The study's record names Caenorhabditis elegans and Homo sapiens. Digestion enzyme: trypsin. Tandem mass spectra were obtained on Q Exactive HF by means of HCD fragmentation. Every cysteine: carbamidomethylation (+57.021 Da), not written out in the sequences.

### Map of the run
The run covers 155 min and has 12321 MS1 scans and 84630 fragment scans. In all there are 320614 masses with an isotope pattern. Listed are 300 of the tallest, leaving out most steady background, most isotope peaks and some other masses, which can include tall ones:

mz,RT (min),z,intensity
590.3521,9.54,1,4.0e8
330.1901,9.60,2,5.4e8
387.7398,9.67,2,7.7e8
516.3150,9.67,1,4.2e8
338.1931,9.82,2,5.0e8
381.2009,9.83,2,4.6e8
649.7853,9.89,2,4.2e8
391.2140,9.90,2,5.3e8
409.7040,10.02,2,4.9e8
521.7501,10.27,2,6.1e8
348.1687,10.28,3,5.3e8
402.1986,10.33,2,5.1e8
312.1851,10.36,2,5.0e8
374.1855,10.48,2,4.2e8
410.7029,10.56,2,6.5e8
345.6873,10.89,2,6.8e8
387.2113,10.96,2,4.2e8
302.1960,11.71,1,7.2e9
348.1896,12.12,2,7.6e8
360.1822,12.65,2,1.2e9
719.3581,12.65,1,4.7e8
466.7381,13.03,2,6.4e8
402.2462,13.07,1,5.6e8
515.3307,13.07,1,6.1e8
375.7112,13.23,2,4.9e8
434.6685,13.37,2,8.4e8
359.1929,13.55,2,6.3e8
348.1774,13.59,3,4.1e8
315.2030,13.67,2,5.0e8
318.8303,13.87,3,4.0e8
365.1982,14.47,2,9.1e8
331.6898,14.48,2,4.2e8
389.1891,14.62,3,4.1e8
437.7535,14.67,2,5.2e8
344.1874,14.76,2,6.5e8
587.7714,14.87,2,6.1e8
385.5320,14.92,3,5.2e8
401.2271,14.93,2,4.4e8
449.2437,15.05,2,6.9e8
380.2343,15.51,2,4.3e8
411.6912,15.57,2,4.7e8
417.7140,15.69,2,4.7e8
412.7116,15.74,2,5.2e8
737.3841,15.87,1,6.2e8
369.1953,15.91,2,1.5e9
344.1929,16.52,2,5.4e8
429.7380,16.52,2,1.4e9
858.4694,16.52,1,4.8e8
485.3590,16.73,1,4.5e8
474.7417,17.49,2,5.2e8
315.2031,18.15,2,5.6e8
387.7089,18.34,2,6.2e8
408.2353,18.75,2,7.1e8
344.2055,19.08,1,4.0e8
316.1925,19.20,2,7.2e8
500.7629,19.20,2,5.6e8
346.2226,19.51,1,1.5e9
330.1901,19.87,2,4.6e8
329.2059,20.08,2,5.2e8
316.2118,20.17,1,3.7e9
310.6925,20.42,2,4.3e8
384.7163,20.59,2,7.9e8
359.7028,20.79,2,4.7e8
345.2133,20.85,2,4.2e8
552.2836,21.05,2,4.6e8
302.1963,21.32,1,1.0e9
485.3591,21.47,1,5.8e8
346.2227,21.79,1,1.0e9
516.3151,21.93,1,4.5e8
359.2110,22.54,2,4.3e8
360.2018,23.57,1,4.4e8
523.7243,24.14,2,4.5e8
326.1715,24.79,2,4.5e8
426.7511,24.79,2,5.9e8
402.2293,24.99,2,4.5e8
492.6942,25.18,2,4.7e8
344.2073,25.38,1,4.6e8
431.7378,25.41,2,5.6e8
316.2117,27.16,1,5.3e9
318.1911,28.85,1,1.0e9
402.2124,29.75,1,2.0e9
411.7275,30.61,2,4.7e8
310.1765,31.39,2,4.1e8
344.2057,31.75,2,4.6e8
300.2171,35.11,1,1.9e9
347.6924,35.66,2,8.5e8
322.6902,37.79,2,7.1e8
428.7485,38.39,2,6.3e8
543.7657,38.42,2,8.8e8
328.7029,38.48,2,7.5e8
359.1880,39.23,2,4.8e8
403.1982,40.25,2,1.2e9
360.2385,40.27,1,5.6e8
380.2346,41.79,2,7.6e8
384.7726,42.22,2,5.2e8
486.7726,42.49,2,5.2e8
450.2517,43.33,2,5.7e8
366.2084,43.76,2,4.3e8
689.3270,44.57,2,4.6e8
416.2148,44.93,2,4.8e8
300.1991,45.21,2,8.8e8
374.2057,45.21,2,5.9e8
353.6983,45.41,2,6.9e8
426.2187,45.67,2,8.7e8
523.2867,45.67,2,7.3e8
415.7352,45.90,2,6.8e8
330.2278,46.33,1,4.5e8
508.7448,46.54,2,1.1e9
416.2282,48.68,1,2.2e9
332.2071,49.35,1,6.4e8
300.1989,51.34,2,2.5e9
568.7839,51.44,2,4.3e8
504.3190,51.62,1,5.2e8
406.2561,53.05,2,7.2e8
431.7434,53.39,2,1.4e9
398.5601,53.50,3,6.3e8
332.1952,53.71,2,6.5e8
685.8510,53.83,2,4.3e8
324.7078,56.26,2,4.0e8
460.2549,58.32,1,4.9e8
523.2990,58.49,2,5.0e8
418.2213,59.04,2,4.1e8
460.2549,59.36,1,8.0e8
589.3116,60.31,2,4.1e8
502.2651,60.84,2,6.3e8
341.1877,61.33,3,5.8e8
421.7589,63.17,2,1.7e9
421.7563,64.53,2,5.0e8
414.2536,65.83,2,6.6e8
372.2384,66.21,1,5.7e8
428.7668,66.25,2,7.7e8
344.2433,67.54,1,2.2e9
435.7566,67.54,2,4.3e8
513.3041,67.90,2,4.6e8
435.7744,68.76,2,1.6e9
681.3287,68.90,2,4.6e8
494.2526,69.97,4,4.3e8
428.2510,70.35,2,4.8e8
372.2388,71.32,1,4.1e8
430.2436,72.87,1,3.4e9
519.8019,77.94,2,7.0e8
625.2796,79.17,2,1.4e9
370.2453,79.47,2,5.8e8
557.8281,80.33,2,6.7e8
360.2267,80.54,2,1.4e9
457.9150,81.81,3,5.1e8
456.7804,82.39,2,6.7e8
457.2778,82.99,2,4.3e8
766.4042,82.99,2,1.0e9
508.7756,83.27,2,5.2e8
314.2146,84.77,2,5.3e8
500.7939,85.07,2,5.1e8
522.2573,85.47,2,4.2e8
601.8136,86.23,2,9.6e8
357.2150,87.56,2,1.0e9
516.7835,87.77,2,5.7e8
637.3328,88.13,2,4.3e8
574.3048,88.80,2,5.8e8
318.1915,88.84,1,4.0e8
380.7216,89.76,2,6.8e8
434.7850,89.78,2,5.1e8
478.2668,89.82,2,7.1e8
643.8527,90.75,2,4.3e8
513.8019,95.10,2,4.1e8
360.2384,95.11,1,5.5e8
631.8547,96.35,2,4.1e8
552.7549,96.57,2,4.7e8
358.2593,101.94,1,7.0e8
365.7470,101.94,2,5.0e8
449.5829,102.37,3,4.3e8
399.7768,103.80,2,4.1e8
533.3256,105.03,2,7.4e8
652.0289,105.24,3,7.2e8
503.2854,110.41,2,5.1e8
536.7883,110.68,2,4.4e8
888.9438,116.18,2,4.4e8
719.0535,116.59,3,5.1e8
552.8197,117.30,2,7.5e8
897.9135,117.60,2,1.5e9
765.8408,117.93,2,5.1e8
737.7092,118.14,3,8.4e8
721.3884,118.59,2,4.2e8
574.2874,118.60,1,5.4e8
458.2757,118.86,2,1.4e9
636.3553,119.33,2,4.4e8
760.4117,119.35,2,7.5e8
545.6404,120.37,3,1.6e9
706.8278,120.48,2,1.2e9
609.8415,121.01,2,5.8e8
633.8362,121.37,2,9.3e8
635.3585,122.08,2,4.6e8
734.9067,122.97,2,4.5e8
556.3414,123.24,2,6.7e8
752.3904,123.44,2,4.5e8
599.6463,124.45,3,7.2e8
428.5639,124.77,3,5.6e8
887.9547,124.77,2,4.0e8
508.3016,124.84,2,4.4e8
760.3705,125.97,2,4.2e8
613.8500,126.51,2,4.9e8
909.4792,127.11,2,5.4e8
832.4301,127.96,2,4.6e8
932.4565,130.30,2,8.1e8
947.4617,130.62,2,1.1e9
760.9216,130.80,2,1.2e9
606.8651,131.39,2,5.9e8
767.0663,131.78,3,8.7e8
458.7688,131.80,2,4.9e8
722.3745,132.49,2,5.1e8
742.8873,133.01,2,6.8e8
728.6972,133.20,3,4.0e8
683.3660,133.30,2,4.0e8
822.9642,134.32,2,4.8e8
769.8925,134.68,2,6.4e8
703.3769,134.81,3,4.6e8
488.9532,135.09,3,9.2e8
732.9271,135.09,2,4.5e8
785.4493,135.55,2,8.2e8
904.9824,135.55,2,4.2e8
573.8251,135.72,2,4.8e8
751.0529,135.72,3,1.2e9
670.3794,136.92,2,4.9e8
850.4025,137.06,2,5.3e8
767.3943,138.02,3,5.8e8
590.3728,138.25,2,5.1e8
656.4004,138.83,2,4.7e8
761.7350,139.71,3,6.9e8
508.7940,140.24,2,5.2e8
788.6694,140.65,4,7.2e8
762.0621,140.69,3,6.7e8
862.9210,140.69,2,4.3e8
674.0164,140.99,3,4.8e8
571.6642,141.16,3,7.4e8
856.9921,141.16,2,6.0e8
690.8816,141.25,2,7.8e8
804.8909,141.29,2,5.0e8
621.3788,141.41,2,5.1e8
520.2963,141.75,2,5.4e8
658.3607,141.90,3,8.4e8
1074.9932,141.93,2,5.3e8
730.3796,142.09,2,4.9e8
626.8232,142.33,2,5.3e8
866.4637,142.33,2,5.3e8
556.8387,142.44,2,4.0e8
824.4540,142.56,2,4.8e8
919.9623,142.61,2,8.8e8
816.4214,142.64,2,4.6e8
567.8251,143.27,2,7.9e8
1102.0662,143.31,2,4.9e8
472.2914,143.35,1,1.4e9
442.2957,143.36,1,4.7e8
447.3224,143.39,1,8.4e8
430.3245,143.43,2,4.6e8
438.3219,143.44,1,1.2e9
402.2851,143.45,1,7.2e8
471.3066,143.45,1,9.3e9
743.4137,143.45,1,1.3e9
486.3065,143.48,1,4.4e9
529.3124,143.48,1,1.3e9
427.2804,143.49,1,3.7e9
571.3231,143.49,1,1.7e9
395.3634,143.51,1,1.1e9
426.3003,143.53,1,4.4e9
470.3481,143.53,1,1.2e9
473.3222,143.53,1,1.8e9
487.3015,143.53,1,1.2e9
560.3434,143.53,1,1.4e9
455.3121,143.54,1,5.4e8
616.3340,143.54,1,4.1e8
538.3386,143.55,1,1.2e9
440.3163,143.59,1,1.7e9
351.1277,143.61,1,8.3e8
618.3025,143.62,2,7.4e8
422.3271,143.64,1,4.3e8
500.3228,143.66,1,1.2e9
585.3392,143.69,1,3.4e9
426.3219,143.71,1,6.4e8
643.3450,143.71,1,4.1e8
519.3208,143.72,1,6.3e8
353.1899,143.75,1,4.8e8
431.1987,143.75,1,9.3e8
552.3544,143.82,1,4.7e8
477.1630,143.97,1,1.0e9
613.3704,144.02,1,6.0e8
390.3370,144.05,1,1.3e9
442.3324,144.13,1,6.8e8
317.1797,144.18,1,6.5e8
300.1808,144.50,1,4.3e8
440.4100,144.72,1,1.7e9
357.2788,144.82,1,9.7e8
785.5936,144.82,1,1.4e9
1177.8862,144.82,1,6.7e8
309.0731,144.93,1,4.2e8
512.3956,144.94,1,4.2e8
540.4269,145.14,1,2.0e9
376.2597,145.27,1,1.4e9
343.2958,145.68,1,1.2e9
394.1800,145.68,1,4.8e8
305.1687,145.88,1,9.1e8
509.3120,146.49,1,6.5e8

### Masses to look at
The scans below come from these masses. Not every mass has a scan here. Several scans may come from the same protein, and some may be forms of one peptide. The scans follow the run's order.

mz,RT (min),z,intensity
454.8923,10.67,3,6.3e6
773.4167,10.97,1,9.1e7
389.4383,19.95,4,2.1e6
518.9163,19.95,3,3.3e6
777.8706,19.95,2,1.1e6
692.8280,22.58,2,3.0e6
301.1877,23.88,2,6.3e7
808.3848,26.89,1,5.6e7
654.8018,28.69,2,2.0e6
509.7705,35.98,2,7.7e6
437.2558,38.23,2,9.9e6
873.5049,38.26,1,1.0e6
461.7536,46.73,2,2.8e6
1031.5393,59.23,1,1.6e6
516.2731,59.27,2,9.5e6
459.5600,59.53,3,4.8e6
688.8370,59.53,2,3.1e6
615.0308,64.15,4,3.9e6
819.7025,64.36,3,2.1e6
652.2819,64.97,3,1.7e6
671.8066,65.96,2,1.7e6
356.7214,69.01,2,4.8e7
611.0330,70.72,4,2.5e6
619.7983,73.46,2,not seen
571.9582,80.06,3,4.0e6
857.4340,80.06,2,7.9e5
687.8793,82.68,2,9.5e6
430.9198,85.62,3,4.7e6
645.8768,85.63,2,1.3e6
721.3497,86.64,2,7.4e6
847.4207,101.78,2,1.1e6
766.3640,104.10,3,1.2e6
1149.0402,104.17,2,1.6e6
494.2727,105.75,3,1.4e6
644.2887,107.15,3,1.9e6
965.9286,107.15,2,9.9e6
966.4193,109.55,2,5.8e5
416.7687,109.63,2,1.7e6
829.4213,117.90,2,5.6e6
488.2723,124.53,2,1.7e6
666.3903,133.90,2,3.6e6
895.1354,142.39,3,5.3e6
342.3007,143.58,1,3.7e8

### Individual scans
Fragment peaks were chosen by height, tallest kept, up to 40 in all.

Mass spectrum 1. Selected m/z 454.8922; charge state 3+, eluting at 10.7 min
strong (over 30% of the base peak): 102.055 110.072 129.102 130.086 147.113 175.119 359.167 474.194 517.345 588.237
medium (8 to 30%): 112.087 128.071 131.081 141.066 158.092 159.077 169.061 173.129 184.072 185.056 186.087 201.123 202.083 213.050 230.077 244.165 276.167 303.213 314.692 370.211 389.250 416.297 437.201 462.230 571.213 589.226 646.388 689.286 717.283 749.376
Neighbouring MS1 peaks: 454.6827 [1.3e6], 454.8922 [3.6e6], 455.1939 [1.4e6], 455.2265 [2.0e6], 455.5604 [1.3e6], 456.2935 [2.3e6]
Labelled peaks:
147.113  y1
303.213  y2
416.297  y3
517.345  y4
646.388  y5
359.167  b3
474.194  b4
588.237  b5
717.283  b6
129.102  y1-H2O
130.086  y1-NH3
314.692  y5-H2O^2
571.213  b5-NH3
689.286  a6
102.055  immonium E
112.087  immonium R-NH3
Hits:
  RSDDNEETLRK | confident, 99%
Source protein: Adenylate kinase (let-754, P34346)

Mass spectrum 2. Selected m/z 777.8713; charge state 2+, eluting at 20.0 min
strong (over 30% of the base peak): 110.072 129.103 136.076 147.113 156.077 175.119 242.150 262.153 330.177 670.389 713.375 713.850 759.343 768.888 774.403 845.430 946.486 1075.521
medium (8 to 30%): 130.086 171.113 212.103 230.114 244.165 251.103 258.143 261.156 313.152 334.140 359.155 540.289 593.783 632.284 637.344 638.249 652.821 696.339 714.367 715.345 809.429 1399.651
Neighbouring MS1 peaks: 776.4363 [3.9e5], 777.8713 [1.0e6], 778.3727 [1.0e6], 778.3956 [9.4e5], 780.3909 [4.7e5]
Labelled peaks:
156.077  y1
540.289  y4
774.403  y6
845.430  y7
946.486  y8
1075.521  y9
652.821  y11^2
696.339  y12^2
251.103  b2
1399.651  b12
593.783  y10-NH3^2
334.140  b3-H2O
212.103  int. TQ-H2O
230.114  int. TQ
359.155  int. TQE
110.072  immonium H
136.076  immonium Y
Hits:
  YSTQETAPHRVEH | confident, 99%
Source protein: Integrin alpha ina-1 (ina-1, Q03600)

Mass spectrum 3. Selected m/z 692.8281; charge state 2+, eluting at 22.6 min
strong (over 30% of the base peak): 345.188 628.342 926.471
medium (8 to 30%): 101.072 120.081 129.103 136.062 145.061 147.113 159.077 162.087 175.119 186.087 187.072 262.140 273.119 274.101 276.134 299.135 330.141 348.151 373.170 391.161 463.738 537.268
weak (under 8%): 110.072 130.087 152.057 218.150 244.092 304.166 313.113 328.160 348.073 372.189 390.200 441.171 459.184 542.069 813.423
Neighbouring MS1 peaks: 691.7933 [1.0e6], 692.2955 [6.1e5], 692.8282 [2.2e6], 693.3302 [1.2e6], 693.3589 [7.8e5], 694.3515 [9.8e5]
Labelled peaks:
175.119  y1
345.188  y3
628.342  y6
813.423  y8
926.471  y9
463.738  y9^2
187.072  b2
274.101  b3
459.184  b5
328.160  y3-NH3
313.113  b4-H2O
441.171  b5-H2O
159.077  a2
145.061  int. SG
186.087  int. GQ
273.119  int. SGQ
299.135  int. GQP(ox)
101.072  immonium Q
Hits:
  GESGQP(ox)GQP(ox)GLP(ox)GR | likely, 75%
Source protein: Collagen alpha-1(IV) chain (emb-9, P17139), if the peptide is right

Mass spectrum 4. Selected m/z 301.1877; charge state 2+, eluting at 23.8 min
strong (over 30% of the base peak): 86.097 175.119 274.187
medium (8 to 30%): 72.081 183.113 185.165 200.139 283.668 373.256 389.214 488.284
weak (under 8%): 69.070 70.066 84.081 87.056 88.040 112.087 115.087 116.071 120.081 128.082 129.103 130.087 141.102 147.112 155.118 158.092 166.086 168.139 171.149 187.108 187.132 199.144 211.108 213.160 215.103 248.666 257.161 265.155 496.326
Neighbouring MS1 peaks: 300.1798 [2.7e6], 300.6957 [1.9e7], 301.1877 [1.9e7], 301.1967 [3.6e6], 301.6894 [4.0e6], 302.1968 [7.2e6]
Labelled peaks: nothing assigned
Hits: none found

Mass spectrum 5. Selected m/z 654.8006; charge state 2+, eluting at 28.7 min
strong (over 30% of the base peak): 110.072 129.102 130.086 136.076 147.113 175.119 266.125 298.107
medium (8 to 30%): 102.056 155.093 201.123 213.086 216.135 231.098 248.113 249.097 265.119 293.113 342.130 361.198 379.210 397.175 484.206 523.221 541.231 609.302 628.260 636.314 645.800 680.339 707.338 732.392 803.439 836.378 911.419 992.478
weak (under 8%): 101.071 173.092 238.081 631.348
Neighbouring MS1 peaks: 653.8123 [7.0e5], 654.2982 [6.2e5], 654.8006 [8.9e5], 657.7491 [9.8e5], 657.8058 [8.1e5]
Labelled peaks:
175.119  y1
707.338  y6
836.378  y7
231.098  b2
213.086  b2-H2O
342.130  b3-H2O
102.056  a1
645.800  precursor-H2O^2
Hits:
  ETELETTSENR | probable, 90%
Source protein: Neurabin-1 (nab-1, H2KYW1)

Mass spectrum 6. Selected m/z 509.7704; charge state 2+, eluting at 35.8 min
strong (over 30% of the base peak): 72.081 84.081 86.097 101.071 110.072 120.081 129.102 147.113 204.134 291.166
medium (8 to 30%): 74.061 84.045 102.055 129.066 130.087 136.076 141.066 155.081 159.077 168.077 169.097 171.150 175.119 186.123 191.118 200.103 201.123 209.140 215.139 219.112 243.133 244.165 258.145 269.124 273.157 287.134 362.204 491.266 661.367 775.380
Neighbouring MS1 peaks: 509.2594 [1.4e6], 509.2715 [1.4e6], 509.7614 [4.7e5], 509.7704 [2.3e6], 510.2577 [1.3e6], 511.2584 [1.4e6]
Labelled peaks:
147.113  y1
661.367  y6
159.077  b2
287.134  b3
129.102  y1-H2O
130.087  y1-NH3
258.145  y2-NH3
141.066  b2-H2O
269.124  b3-H2O
74.061  immonium T
84.045  immonium Q-NH3
84.081  immonium K-NH3
101.071  immonium Q
120.081  immonium F
Hits:
  GTQAPAFAQK | probable, 90%
Source protein: Adenylate kinase (let-754, P34346)

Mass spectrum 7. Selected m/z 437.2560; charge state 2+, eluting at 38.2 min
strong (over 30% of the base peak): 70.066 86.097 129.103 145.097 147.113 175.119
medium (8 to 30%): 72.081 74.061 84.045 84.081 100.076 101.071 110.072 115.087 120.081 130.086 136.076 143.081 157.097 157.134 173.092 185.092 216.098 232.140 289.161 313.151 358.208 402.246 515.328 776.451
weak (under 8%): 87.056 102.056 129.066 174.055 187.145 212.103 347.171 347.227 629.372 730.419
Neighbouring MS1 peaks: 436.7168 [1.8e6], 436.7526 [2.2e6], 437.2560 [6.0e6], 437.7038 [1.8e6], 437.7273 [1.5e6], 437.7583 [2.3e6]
Labelled peaks:
175.119  y1
289.161  y2
402.246  y3
515.328  y4
629.372  y5
730.419  y6
143.081  b2
115.087  a2
74.061  immonium T
86.097  immonium L/I
87.056  immonium N
Hits:
  AATNLINR as its M+1 isotope | probable, 90%

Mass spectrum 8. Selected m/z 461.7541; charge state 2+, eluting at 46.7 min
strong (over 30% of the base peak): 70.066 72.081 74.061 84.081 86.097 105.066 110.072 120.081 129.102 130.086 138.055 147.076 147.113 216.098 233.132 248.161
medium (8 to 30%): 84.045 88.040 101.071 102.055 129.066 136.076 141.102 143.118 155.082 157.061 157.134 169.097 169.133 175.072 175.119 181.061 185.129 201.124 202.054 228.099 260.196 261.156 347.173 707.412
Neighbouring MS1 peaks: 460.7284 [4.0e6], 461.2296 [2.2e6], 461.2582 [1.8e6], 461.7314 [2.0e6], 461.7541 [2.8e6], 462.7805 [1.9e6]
Labelled peaks:
147.113  y1
248.161  y2
707.412  y6
216.098  b2
129.102  y1-H2O
130.086  y1-NH3
347.173  int. FQA
74.061  immonium T
84.045  immonium Q-NH3
84.081  immonium K-NH3
86.097  immonium L/I
101.071  immonium Q
120.081  immonium F
Hits:
  SQFQALTK | possible, 60%
Source protein: Secreted protein (spig-1, Q19615), if the peptide is right

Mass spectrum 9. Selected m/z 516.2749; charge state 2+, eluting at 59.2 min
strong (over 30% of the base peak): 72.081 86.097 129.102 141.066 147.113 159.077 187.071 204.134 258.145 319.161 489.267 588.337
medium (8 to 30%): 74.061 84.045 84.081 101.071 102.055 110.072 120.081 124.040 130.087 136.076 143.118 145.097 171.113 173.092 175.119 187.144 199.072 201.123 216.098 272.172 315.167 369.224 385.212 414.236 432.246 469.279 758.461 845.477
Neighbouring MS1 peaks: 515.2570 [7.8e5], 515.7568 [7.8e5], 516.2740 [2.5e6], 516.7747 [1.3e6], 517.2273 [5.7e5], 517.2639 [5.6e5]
Labelled peaks:
147.113  y1
204.134  y2
319.161  y3
432.246  y4
489.267  y5
588.337  y6
845.477  y9
187.071  b2
129.102  y1-H2O
130.087  y1-NH3
414.236  y4-H2O
159.077  a2
143.118  int. GL-CO
171.113  int. GL
258.145  int. SGL
385.212  int. VGID
72.081  immonium V
84.045  immonium E-H2O
84.081  immonium K-NH3
86.097  immonium L/I
102.055  immonium E
Hits:
  GESGLVGIDGK | confident, 99%
Source protein: Collagen alpha-1(IV) chain (emb-9, P17139)

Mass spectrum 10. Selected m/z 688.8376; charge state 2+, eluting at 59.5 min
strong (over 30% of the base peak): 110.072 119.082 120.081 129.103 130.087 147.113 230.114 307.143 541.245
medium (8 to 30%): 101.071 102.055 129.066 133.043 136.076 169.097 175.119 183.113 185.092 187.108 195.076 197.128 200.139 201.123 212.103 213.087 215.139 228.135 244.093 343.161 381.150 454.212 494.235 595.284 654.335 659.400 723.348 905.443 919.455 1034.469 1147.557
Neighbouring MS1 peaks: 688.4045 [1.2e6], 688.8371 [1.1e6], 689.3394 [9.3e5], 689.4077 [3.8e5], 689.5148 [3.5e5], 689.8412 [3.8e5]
Labelled peaks:
147.113  y1
307.143  y2
454.212  y3
541.245  y4
654.335  y5
919.455  y7
1034.469  y8
1147.557  y9
230.114  b2
595.284  b5
723.348  b6
129.103  y1-H2O
130.087  y1-NH3
212.103  b2-H2O
213.087  b2-NH3
905.443  b8-H2O
183.113  int. IS-H2O
201.123  int. IS
381.150  int. DHQ
494.235  int. QIDH
101.071  immonium Q
110.072  immonium H
120.081  immonium F
133.043  immonium C(cam)
Hits:
  TQIDHQISFCK | confident, 99%
Source protein: Nematode cuticle collagen N-terminal domain-containing protein (col-95, Q86MP1)

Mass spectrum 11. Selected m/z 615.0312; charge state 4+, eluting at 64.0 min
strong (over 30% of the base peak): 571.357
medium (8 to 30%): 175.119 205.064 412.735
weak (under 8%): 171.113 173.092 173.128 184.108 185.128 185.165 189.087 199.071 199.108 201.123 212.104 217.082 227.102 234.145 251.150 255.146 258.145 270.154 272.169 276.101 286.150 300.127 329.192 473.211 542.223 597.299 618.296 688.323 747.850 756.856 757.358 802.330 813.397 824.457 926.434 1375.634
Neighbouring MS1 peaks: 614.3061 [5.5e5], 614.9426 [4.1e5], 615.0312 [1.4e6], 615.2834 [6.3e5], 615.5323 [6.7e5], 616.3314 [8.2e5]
Labelled peaks:
234.145  y2
824.457  y7
412.735  y7^2
1375.634  y12
688.323  y12^2
756.856  y13^2
813.397  y14^2
926.434  y16^2
205.064  b2
276.101  b3
747.850  y13-H2O^2
212.104  b3-CH4SO
542.223  b6-CH4SO
757.358  y13^2 M+1
Hits:
  M(ox)GASENPELHTYDGDYRGTISK | probable, 90%
Source protein: Probable NADH dehydrogenase [ubiquinone] 1 beta subcomplex subunit 2, mitochondrial (ndub-2, Q20412)

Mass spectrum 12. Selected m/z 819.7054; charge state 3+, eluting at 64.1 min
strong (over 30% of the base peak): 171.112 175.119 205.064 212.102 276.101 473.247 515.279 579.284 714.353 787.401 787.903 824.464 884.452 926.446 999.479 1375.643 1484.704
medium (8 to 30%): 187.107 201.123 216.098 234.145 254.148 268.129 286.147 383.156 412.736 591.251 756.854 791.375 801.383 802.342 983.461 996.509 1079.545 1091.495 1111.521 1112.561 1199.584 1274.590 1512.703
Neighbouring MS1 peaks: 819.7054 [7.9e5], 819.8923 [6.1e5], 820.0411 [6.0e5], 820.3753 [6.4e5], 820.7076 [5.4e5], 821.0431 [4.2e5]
Same neutral mass as scan 11, in a different charge state and at about the same time. Recurring here: scan 11's b2, b3, y2, y7, y7^2, y12, y13^2 and y16^2.
Labelled peaks:
234.145  y2
824.464  y7
412.736  y7^2
996.509  y9
1111.521  y10
1274.590  y11
1375.643  y12
1512.703  y13
756.854  y13^2
926.446  y16^2
983.461  y17^2
1091.495  y19^2
205.064  b2
276.101  b3
212.102  b3-CH4SO
216.098  int. GAS
Hits:
  M(ox)GASENPELHTYDGDYRGTISK | confident, 99%
Source protein: Probable NADH dehydrogenase [ubiquinone] 1 beta subcomplex subunit 2, mitochondrial (ndub-2, Q20412)

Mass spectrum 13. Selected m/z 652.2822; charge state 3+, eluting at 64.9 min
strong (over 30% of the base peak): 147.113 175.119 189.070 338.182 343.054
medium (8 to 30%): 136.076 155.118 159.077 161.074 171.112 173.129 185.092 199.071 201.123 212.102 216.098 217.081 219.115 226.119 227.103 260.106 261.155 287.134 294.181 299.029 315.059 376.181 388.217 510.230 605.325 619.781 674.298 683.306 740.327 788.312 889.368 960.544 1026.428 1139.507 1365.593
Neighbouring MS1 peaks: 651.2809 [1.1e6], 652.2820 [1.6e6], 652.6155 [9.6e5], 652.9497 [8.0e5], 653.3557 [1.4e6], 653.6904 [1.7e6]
Labelled peaks:
175.119  y1
338.182  y2
510.230  y4
788.312  y6
889.368  y7
1026.428  y8
1139.507  y9
1365.593  y11
683.306  y11^2
740.327  y12^2
189.070  b2
260.106  b3
674.298  y11-H2O^2
161.074  a2
159.077  int. AS
199.071  int. SE-H2O
212.102  int. NP
216.098  int. GAS
217.081  int. SE
227.103  int. PE
136.076  immonium Y
Hits:
  MGASENPELHTYDGDYR | confident, 99%
Source protein: Probable NADH dehydrogenase [ubiquinone] 1 beta subcomplex subunit 2, mitochondrial (ndub-2, Q20412)

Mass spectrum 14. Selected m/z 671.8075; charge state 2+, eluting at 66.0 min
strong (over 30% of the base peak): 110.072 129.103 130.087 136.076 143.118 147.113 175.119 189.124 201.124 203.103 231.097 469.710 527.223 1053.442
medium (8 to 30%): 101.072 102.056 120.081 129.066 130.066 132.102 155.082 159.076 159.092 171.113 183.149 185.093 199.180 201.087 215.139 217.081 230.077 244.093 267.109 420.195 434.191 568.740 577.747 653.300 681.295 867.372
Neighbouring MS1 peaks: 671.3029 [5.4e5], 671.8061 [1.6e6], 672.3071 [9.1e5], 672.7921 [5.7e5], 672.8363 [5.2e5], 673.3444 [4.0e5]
Labelled peaks:
132.102  y1
189.124  y2
267.109  b2
681.295  b5
867.372  b6
434.191  b6^2
469.710  b7^2
1053.442  b8
527.223  b8^2
577.747  b9^2
171.113  y2-H2O
568.740  b9-H2O^2
653.300  a5
102.056  immonium E
110.072  immonium H
159.092  immonium W
Hits:
  HEREEWADTGL | confident, 99%
Source protein: Integrin alpha ina-1 (ina-1, Q03600)

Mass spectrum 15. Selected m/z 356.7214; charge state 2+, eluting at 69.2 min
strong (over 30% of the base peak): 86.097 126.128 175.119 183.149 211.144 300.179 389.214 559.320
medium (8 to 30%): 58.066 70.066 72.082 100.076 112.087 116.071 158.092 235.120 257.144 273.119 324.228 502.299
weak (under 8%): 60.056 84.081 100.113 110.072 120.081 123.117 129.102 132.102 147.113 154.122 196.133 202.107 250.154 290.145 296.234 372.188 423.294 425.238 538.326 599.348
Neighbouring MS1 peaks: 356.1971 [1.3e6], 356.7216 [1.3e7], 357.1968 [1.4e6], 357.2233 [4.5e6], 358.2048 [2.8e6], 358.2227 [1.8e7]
Labelled peaks: nothing assigned
Hits: no confident match

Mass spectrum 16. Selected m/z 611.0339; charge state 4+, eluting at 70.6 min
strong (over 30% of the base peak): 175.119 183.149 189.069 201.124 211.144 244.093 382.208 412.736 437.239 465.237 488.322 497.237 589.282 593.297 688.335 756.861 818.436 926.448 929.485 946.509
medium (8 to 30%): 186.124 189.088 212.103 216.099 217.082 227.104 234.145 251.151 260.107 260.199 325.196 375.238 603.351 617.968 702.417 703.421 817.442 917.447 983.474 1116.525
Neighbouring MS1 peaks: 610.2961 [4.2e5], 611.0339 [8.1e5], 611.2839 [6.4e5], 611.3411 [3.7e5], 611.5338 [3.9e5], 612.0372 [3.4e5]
Relative to scan 12, the neutral mass is about 15.99 Da lighter. The peaks in common include that scan's y2, y7^2, y13^2, y16^2 and y17^2. Shifted by that mass: scan 12's b3 to 260.107.
Labelled peaks:
234.145  y2
412.736  y7^2
688.335  y12^2
756.861  y13^2
926.448  y16^2
617.968  y16^3
983.474  y17^2
189.069  b2
260.107  b3
917.447  y16-H2O^2
216.099  int. GAS
Hits:
  MGASENPELHTYDGDYRGTISK | probable, 90%
Source protein: Probable NADH dehydrogenase [ubiquinone] 1 beta subcomplex subunit 2, mitochondrial (ndub-2, Q20412)

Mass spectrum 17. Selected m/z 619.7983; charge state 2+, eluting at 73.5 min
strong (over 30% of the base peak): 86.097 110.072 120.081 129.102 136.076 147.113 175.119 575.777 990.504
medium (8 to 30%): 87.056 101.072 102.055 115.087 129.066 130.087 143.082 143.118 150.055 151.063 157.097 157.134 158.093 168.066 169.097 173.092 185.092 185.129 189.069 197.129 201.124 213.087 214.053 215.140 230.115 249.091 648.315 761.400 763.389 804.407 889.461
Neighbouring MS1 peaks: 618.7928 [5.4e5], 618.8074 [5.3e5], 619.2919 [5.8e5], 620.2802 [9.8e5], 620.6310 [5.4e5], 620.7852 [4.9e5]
Labelled peaks:
175.119  y1
648.315  y5
761.400  y6
889.461  y7
990.504  y8
249.091  b2
158.093  y1-NH3
185.092  b2-CH4SO
86.097  immonium L/I
87.056  immonium N
101.072  immonium Q
Hits:
  TM(ox)TQLNIMDR | confident, 99%
Source protein: 2-oxoisovalerate dehydrogenase subunit alpha, mitochondrial (bckd-1A, O45924)

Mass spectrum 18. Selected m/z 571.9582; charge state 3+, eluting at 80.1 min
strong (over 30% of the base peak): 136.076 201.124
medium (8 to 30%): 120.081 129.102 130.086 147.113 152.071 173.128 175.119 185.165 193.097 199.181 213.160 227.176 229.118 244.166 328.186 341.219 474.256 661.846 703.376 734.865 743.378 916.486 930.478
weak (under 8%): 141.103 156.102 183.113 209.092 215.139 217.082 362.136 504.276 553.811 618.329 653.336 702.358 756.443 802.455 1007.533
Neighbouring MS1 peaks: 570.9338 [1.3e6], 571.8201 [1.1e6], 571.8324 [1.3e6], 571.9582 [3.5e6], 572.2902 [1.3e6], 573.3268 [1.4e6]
Labelled peaks:
147.113  y1
244.166  y2
756.443  y6
1007.533  y8
504.276  y8^2
553.811  y9^2
618.329  y10^2
661.846  y11^2
743.378  y12^2
229.118  b2
129.102  y1-H2O
130.086  y1-NH3
653.336  y11-NH3^2
734.865  y12-NH3^2
201.124  a2
217.082  int. SE
136.076  immonium Y
Hits:
  DIYSEVNHIRENPK | confident, 99%
Source protein: Nematode cuticle collagen N-terminal domain-containing protein (col-95, Q86MP1)

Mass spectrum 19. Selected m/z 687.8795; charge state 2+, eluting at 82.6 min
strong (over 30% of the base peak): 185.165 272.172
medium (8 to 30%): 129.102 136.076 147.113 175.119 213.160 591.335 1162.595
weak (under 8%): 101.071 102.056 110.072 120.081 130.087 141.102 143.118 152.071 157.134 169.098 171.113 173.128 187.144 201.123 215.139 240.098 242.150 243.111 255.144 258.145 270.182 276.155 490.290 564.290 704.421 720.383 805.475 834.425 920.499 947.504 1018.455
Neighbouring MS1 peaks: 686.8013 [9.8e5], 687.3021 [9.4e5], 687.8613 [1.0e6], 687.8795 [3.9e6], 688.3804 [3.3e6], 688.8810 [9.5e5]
Labelled peaks:
147.113  y1
276.155  y2
490.290  y4
591.335  y5
704.421  y6
805.475  y7
920.499  y8
1162.595  y11
213.160  b2
270.182  b3
129.102  y1-H2O
130.087  y1-NH3
258.145  y2-H2O
185.165  a2
187.144  int. TL-CO
215.139  int. TL
243.111  int. GGQ
101.071  immonium Q
102.056  immonium E
Hits:
  LVGGQDTLTTIEK | confident, 99%
Source protein: Peptidyl-prolyl cis-trans isomerase 4 (cyn-4, P52012)
Apparently also in the isolation window: AVEQLNGVAFNGR (2+, m/z 687.86): b2 171.113, y1 175.119, y5 564.290, y7 720.383, y8 834.425, y9 947.504

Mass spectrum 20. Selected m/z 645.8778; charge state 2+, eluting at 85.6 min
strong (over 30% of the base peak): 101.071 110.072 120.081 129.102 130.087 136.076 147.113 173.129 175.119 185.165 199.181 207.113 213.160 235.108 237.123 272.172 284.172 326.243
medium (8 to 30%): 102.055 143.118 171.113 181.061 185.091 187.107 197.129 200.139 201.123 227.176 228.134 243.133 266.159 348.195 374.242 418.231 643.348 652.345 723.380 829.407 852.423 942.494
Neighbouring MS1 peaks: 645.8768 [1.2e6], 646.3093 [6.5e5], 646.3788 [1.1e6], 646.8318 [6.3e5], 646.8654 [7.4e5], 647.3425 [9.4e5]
Labelled peaks:
147.113  y1
284.172  y2
652.345  y6
723.380  y7
852.423  y8
213.160  b2
326.243  b3
129.102  y1-H2O
130.087  y1-NH3
266.159  y2-H2O
185.165  a2
102.055  immonium E
110.072  immonium H
Hits:
  VLLIEAGPVDHK | confident, 99%
Source protein: Glucose-methanol-choline oxidoreductase N-terminal domain-containing protein (chdh-1, Q18429)

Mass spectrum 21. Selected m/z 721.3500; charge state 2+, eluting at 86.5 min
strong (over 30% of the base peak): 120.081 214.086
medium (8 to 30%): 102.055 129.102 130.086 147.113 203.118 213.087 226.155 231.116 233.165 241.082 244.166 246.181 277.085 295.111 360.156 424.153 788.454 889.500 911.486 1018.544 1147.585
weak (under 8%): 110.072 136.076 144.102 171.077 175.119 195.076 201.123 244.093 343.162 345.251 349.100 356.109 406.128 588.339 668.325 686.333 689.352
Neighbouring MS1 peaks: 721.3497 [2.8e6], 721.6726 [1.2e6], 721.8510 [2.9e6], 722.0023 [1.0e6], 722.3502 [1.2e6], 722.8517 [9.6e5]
Labelled peaks:
147.113  y1
246.181  y2
345.251  y3
588.339  y5
788.454  y7
889.500  y8
1018.544  y9
1147.585  y10
295.111  b2
424.153  b3
129.102  y1-H2O
130.086  y1-NH3
360.156  b3-CH4SO
689.352  precursor-CH4SO^2
343.162  int. NEV
406.128  int. M(ox)EE
102.055  immonium E
120.081  immonium F
Hits:
  FM(ox)EETSLNEVVK | confident, 99%
Source protein: UPF0506 domain-containing protein (C17H12.11, O45082)

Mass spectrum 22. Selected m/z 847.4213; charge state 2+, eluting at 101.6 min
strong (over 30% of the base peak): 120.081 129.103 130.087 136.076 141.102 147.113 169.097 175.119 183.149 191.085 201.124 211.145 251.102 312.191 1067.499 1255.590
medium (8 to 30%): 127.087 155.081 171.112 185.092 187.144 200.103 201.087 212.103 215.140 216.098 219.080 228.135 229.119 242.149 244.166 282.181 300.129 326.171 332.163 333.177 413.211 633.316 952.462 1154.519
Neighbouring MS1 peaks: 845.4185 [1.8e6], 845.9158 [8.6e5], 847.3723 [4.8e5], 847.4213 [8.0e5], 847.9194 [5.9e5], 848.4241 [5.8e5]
Labelled peaks:
147.113  y1
333.177  y3
633.316  y6
952.462  y9
1067.499  y10
1154.519  y11
1255.590  y12
229.119  b2
326.171  b3
129.103  y1-H2O
130.087  y1-NH3
201.124  a2
312.191  int. PLT
136.076  immonium Y
Hits:
  DIPLTSN(deam)GYVSNVGEK | confident, 98%
Source protein: Integrin alpha ina-1 (ina-1, Q03600)

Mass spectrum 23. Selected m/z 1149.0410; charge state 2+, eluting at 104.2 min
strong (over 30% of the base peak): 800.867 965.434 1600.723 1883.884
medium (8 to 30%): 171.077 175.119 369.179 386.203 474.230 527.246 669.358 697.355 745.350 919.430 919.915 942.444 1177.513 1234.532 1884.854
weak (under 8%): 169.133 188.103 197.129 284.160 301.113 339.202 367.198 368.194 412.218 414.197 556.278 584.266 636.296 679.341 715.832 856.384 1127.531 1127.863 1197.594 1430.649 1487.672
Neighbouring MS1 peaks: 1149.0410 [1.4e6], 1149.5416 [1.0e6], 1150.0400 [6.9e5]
Labelled peaks:
175.119  y1
474.230  y4
745.350  y7
965.434  y9
1177.513  y11
1234.532  y12
1430.649  y14
715.832  y14^2
1487.672  y15
1600.723  y16
800.867  y16^2
1883.884  y19
942.444  y19^2
301.113  b4
414.197  b5
527.246  b6
584.266  b7
697.355  b8
679.341  b8-H2O
386.203  a5
669.358  a8
169.133  int. PV-CO
171.077  int. P(ox)G
197.129  int. PV
284.160  int. GLP(ox)
367.198  int. P(ox)GPV
369.179  int. VGPD
Hits:
  GADGLP(ox)GLP(ox)GPVGPDGYP(ox)GTP(ox)GER | likely, 75%
Source protein: Collagen alpha-1(IV) chain (emb-9, P17139), if the peptide is right

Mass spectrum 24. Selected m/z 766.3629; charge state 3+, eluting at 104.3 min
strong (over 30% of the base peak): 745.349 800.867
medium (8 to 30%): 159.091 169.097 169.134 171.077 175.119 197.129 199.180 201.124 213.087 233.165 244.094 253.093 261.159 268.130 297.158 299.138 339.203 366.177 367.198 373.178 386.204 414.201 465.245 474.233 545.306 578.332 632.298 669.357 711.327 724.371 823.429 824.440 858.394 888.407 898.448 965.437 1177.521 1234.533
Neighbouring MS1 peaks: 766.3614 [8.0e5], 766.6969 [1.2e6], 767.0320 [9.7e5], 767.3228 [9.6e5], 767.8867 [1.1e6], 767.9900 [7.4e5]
Labelled peaks:
175.119  y1
474.233  y4
632.298  y6
745.349  y7
373.178  y7^2
965.437  y9
1177.521  y11
1234.533  y12
800.867  y16^2
244.094  b3
414.201  b5
386.204  a5
268.130  int. P(ox)GP
367.198  int. P(ox)GPV
Hits:
  GADGLP(ox)GLP(ox)GPVGPDGYP(ox)GTP(ox)GER | unlikely, 35%
Source protein: Collagen alpha-1(IV) chain (emb-9, P17139), if the peptide is right

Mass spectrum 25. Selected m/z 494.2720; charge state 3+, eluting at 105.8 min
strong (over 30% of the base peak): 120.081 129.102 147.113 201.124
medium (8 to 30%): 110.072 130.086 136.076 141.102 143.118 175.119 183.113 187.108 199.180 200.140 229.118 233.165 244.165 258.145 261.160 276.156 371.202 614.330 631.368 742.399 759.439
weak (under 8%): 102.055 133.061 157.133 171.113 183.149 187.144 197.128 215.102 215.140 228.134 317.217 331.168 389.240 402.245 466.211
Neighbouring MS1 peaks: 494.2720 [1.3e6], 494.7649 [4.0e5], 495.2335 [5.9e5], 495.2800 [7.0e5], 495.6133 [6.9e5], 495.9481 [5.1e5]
Labelled peaks: nothing assigned
Hits: unknown

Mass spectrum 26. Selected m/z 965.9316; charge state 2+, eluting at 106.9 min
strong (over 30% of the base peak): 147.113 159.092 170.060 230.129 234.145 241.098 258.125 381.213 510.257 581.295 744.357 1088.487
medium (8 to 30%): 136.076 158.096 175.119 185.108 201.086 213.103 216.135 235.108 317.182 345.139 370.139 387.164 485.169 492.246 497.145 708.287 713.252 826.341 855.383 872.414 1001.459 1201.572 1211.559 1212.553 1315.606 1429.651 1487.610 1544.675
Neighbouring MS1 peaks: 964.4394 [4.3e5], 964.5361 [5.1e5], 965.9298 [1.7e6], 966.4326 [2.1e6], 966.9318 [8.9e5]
Labelled peaks:
147.113  y1
234.145  y2
381.213  y3
510.257  y4
581.295  y5
744.357  y6
872.414  y7
1001.459  y8
1088.487  y9
1201.572  y10
1315.606  y11
1429.651  y12
1544.675  y13
258.125  b2
387.164  b3
216.135  y2-H2O
492.246  y4-H2O
855.383  y7-NH3
713.252  b6-NH3
826.341  b7-NH3
230.129  a2
201.086  int. AE
235.108  int. YA
345.139  int. SEQ
136.076  immonium Y
159.092  immonium W
Hits:
  WAEDNNLSEQYAEFSK | confident, 99%
Source protein: SXP/RAL-2 family protein Ani s 5-like cation-binding domain-containing protein (srlf-31, Q23614)

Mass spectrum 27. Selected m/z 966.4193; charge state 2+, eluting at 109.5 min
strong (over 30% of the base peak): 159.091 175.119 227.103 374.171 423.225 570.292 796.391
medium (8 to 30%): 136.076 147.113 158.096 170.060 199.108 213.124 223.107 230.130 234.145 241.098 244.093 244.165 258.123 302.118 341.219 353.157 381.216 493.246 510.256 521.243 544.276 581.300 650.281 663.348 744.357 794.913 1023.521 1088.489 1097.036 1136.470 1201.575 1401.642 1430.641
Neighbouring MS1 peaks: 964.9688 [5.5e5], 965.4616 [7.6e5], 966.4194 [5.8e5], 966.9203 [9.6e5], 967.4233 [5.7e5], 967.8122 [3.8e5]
Relative to scan 26, the neutral mass is about 0.98 Da heavier. The peaks in common include that scan's b2, y1, y2, y3, y4, y6, y9 and y10. Shifted by that mass: that scan's y12 to 1430.641.
Labelled peaks:
147.113  y1
234.145  y2
381.216  y3
510.256  y4
744.357  y6
1088.489  y9
1201.575  y10
1430.641  y12
258.123  b2
230.130  a2
136.076  immonium Y
159.091  immonium W
Hits:
  WAEDNN(deam)LSEQYAEFSK | possible, 55%
  WAEDN(deam)NLSEQYAEFSK | possible, 40%
Source protein: SXP/RAL-2 family protein Ani s 5-like cation-binding domain-containing protein (srlf-31, Q23614)

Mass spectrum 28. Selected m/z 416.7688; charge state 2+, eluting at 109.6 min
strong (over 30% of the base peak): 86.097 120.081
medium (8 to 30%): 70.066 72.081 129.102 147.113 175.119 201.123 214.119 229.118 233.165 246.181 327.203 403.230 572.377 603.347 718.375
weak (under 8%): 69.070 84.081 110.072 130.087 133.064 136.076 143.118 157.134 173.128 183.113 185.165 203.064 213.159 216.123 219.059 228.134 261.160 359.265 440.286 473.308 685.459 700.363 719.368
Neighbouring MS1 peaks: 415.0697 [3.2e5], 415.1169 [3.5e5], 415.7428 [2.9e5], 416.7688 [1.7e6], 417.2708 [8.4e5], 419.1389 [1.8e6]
Labelled peaks:
147.113  y1
246.181  y2
359.265  y3
473.308  y4
572.377  y5
685.459  y6
261.160  b2
129.102  y1-H2O
130.087  y1-NH3
233.165  a2
185.165  int. LV-CO
213.159  int. LV
214.119  int. VN
228.134  int. NL
327.203  int. LVN
440.286  int. LVNL
72.081  immonium V
84.081  immonium K-NH3
86.097  immonium L/I
120.081  immonium F
Hits:
  FLVNLVK | probable, 95%
Source protein: Protein lin-9 (lin-9, P30630) (or a close relative)

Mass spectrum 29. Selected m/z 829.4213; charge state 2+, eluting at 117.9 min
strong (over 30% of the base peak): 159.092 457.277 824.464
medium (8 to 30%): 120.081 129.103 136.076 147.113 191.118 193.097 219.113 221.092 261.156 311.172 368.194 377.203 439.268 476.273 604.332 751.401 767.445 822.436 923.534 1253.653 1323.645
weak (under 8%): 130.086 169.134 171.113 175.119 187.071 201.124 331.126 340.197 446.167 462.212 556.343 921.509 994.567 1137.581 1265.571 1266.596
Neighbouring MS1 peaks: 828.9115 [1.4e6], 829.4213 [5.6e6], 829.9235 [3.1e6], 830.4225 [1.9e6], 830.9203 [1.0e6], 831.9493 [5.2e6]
Labelled peaks:
147.113  y1
261.156  y3
457.277  y5
556.343  y6
767.445  y8
824.464  y9
923.534  y10
994.567  y11
1253.653  y14
219.113  b2
462.212  b4
129.103  y1-H2O
130.086  y1-NH3
191.118  a2
171.113  int. AV
187.071  int. DA
311.172  int. PNV
331.126  int. GSDA
368.194  int. VGPN
446.167  int. WGSD
120.081  immonium F
159.092  immonium W
Hits:
  FAWGSDAVGPNVPVGGK | confident, 99%
Source protein: Probable NADH dehydrogenase [ubiquinone] 1 beta subcomplex subunit 2, mitochondrial (ndub-2, Q20412)
Apparently also in the isolation window: GYLGEDTVAFGAVTEK (2+, m/z 828.91): b2 221.092, y3 377.203, y4 476.273, y6 604.332, y7 751.401, y8 822.436, y9 921.509, y11 1137.581, y13 1323.645

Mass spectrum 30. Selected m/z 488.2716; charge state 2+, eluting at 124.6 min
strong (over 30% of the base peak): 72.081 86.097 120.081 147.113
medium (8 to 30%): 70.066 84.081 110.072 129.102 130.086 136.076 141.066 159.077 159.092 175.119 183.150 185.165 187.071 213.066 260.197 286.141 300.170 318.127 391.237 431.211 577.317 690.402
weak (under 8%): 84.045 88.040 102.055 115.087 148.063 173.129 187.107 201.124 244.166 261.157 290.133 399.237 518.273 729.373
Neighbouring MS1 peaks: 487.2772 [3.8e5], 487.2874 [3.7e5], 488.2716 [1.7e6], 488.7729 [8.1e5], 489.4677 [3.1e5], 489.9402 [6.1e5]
Labelled peaks:
147.113  y1
260.197  y2
391.237  y3
577.317  y4
690.402  y5
187.071  b2
286.141  b3
129.102  y1-H2O
130.086  y1-NH3
159.077  a2
290.133  int. WM-CO
300.170  int. IW
318.127  int. WM
399.237  int. VIW
431.211  int. IWM
72.081  immonium V
84.081  immonium K-NH3
86.097  immonium L/I
88.040  immonium D
159.092  immonium W
Hits:
  ADVIWMIK | confident, 99%
Source protein: Tubulin--tyrosine ligase-like protein 12 (ttll-12, Q09512)

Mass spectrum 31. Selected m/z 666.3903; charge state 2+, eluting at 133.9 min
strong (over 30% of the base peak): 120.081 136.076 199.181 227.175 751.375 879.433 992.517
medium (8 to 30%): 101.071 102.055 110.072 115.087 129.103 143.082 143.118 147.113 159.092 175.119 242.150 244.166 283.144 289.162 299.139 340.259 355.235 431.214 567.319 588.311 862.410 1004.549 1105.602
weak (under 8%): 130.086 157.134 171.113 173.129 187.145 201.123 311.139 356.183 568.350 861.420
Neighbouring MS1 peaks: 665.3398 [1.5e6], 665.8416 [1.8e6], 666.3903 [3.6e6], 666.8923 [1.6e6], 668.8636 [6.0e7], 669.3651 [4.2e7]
Labelled peaks:
175.119  y1
289.162  y2
588.311  y5
751.375  y6
879.433  y7
992.517  y8
1105.602  y9
227.175  b2
340.259  b3
861.420  y7-H2O
862.410  y7-NH3
431.214  y7-H2O^2
199.181  a2
143.118  int. GL-CO
171.113  int. GL
242.150  int. IQ
355.235  int. LIQ
101.071  immonium Q
102.055  immonium E
136.076  immonium Y
Hits:
  LLLIQYGLENR | confident, 99%
Source protein: 2-oxoacid dehydrogenase acyltransferase catalytic domain-containing protein (dlat-2, O45279)

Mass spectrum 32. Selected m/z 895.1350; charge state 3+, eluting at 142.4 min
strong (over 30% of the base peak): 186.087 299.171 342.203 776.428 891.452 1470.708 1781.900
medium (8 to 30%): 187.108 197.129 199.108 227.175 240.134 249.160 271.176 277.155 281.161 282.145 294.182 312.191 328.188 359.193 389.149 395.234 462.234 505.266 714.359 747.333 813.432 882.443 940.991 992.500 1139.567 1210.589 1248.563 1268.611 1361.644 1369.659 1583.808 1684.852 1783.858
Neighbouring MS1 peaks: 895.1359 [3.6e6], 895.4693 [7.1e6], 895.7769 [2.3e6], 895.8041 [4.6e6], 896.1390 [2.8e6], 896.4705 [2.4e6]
Labelled peaks:
776.428  y7
891.452  y8
992.500  y9
1139.567  y10
1268.611  y11
1369.659  y12
1470.708  y13
1684.852  y15
1781.900  y16
940.991  y17^2
186.087  b2
299.171  b3
462.234  b4
882.443  y16-H2O^2
281.161  b3-H2O
282.145  b3-NH3
271.176  a3
197.129  int. VP
199.108  int. PT
227.175  int. LL
249.160  int. LY-CO
277.155  int. LY
294.182  int. PTI-H2O
312.191  int. PTI
328.188  int. LDV
342.203  int. LLD
505.266  int. YLLD
Hits:
  NALYLLDVPTITTEFTDGTSEVRK | confident, 99%
Source protein: Integrin alpha ina-1 (ina-1, Q03600)

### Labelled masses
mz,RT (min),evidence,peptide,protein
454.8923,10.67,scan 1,RSDDNEETLRK,let-754
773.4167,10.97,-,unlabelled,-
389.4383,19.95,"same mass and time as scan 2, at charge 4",YSTQETAPHRVEH,ina-1
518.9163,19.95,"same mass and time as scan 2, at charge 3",YSTQETAPHRVEH,ina-1
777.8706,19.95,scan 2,YSTQETAPHRVEH,ina-1
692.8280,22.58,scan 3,GESGQP(ox)GQP(ox)GLP(ox)GR (uncertain),"emb-9, if the peptide is right"
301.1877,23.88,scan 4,unlabelled,-
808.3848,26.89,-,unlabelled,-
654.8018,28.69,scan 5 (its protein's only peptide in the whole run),ETELETTSENR,nab-1 (rests on one peptide)
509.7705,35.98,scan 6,GTQAPAFAQK,let-754
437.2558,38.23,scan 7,AATNLINR as its M+1 isotope,-
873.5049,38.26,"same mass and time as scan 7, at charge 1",AATNLINR as its M+1 isotope,-
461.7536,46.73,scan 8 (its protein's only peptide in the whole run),SQFQALTK (uncertain),"spig-1, if the peptide is right (rests on one peptide)"
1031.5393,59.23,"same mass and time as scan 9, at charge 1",GESGLVGIDGK,emb-9
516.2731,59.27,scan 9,GESGLVGIDGK,emb-9
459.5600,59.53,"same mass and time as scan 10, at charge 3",TQIDHQISFCK,col-95
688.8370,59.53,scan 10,TQIDHQISFCK,col-95
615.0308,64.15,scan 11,M(ox)GASENPELHTYDGDYRGTISK,ndub-2
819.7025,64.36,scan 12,M(ox)GASENPELHTYDGDYRGTISK,ndub-2
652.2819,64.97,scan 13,MGASENPELHTYDGDYR,ndub-2
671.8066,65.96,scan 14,HEREEWADTGL,ina-1
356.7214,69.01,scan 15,unlabelled,-
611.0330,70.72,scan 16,MGASENPELHTYDGDYRGTISK,ndub-2
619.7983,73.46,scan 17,TM(ox)TQLNIMDR,bckd-1A
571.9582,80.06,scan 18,DIYSEVNHIRENPK,col-95
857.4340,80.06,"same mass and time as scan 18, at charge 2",DIYSEVNHIRENPK,col-95
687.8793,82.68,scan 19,LVGGQDTLTTIEK,cyn-4
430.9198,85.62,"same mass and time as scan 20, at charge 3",VLLIEAGPVDHK,chdh-1
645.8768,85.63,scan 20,VLLIEAGPVDHK,chdh-1
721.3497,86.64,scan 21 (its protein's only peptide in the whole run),FM(ox)EETSLNEVVK,C17H12.11 (rests on one peptide)
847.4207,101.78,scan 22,DIPLTSN(deam)GYVSNVGEK,ina-1
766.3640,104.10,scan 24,GADGLP(ox)GLP(ox)GPVGPDGYP(ox)GTP(ox)GER (only a guess),"emb-9, if the peptide is right"
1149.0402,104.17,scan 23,GADGLP(ox)GLP(ox)GPVGPDGYP(ox)GTP(ox)GER (uncertain),"emb-9, if the peptide is right"
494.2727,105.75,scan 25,unlabelled,-
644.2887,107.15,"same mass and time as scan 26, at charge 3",WAEDNNLSEQYAEFSK,srlf-31
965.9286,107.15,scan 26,WAEDNNLSEQYAEFSK,srlf-31
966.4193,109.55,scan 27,WAEDNN(deam)LSEQYAEFSK (site uncertain),srlf-31
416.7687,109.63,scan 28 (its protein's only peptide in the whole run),FLVNLVK,lin-9 (or a close relative) (rests on one peptide)
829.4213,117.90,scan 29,FAWGSDAVGPNVPVGGK,ndub-2
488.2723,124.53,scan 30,ADVIWMIK,ttll-12
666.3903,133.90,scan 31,LLLIQYGLENR,dlat-2
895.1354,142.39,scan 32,NALYLLDVPTITTEFTDGTSEVRK,ina-1
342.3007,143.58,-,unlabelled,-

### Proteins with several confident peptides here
- Scans 1 and 6: 2 peptides of Adenylate kinase (let-754, P34346). These scans cover residues 40-49 and 186-196 of its 251 residues.
- Scans 2, 14, 22 and 32: 4 peptides of Integrin alpha ina-1 (ina-1, Q03600). These scans cover residues 681-696, 884-907, 928-940 and 1129-1139 of its 1139 residues.
- Scans 10 and 18: 2 peptides of Nematode cuticle collagen N-terminal domain-containing protein (col-95, Q86MP1). These scans cover residues 44-54 and 59-72 of its 309 residues.
- Scans 11, 12, 13, 16 and 29: 3 peptides of Probable NADH dehydrogenase [ubiquinone] 1 beta subcomplex subunit 2, mitochondrial (ndub-2, Q20412). These scans cover residues 34-72 of its 160 residues.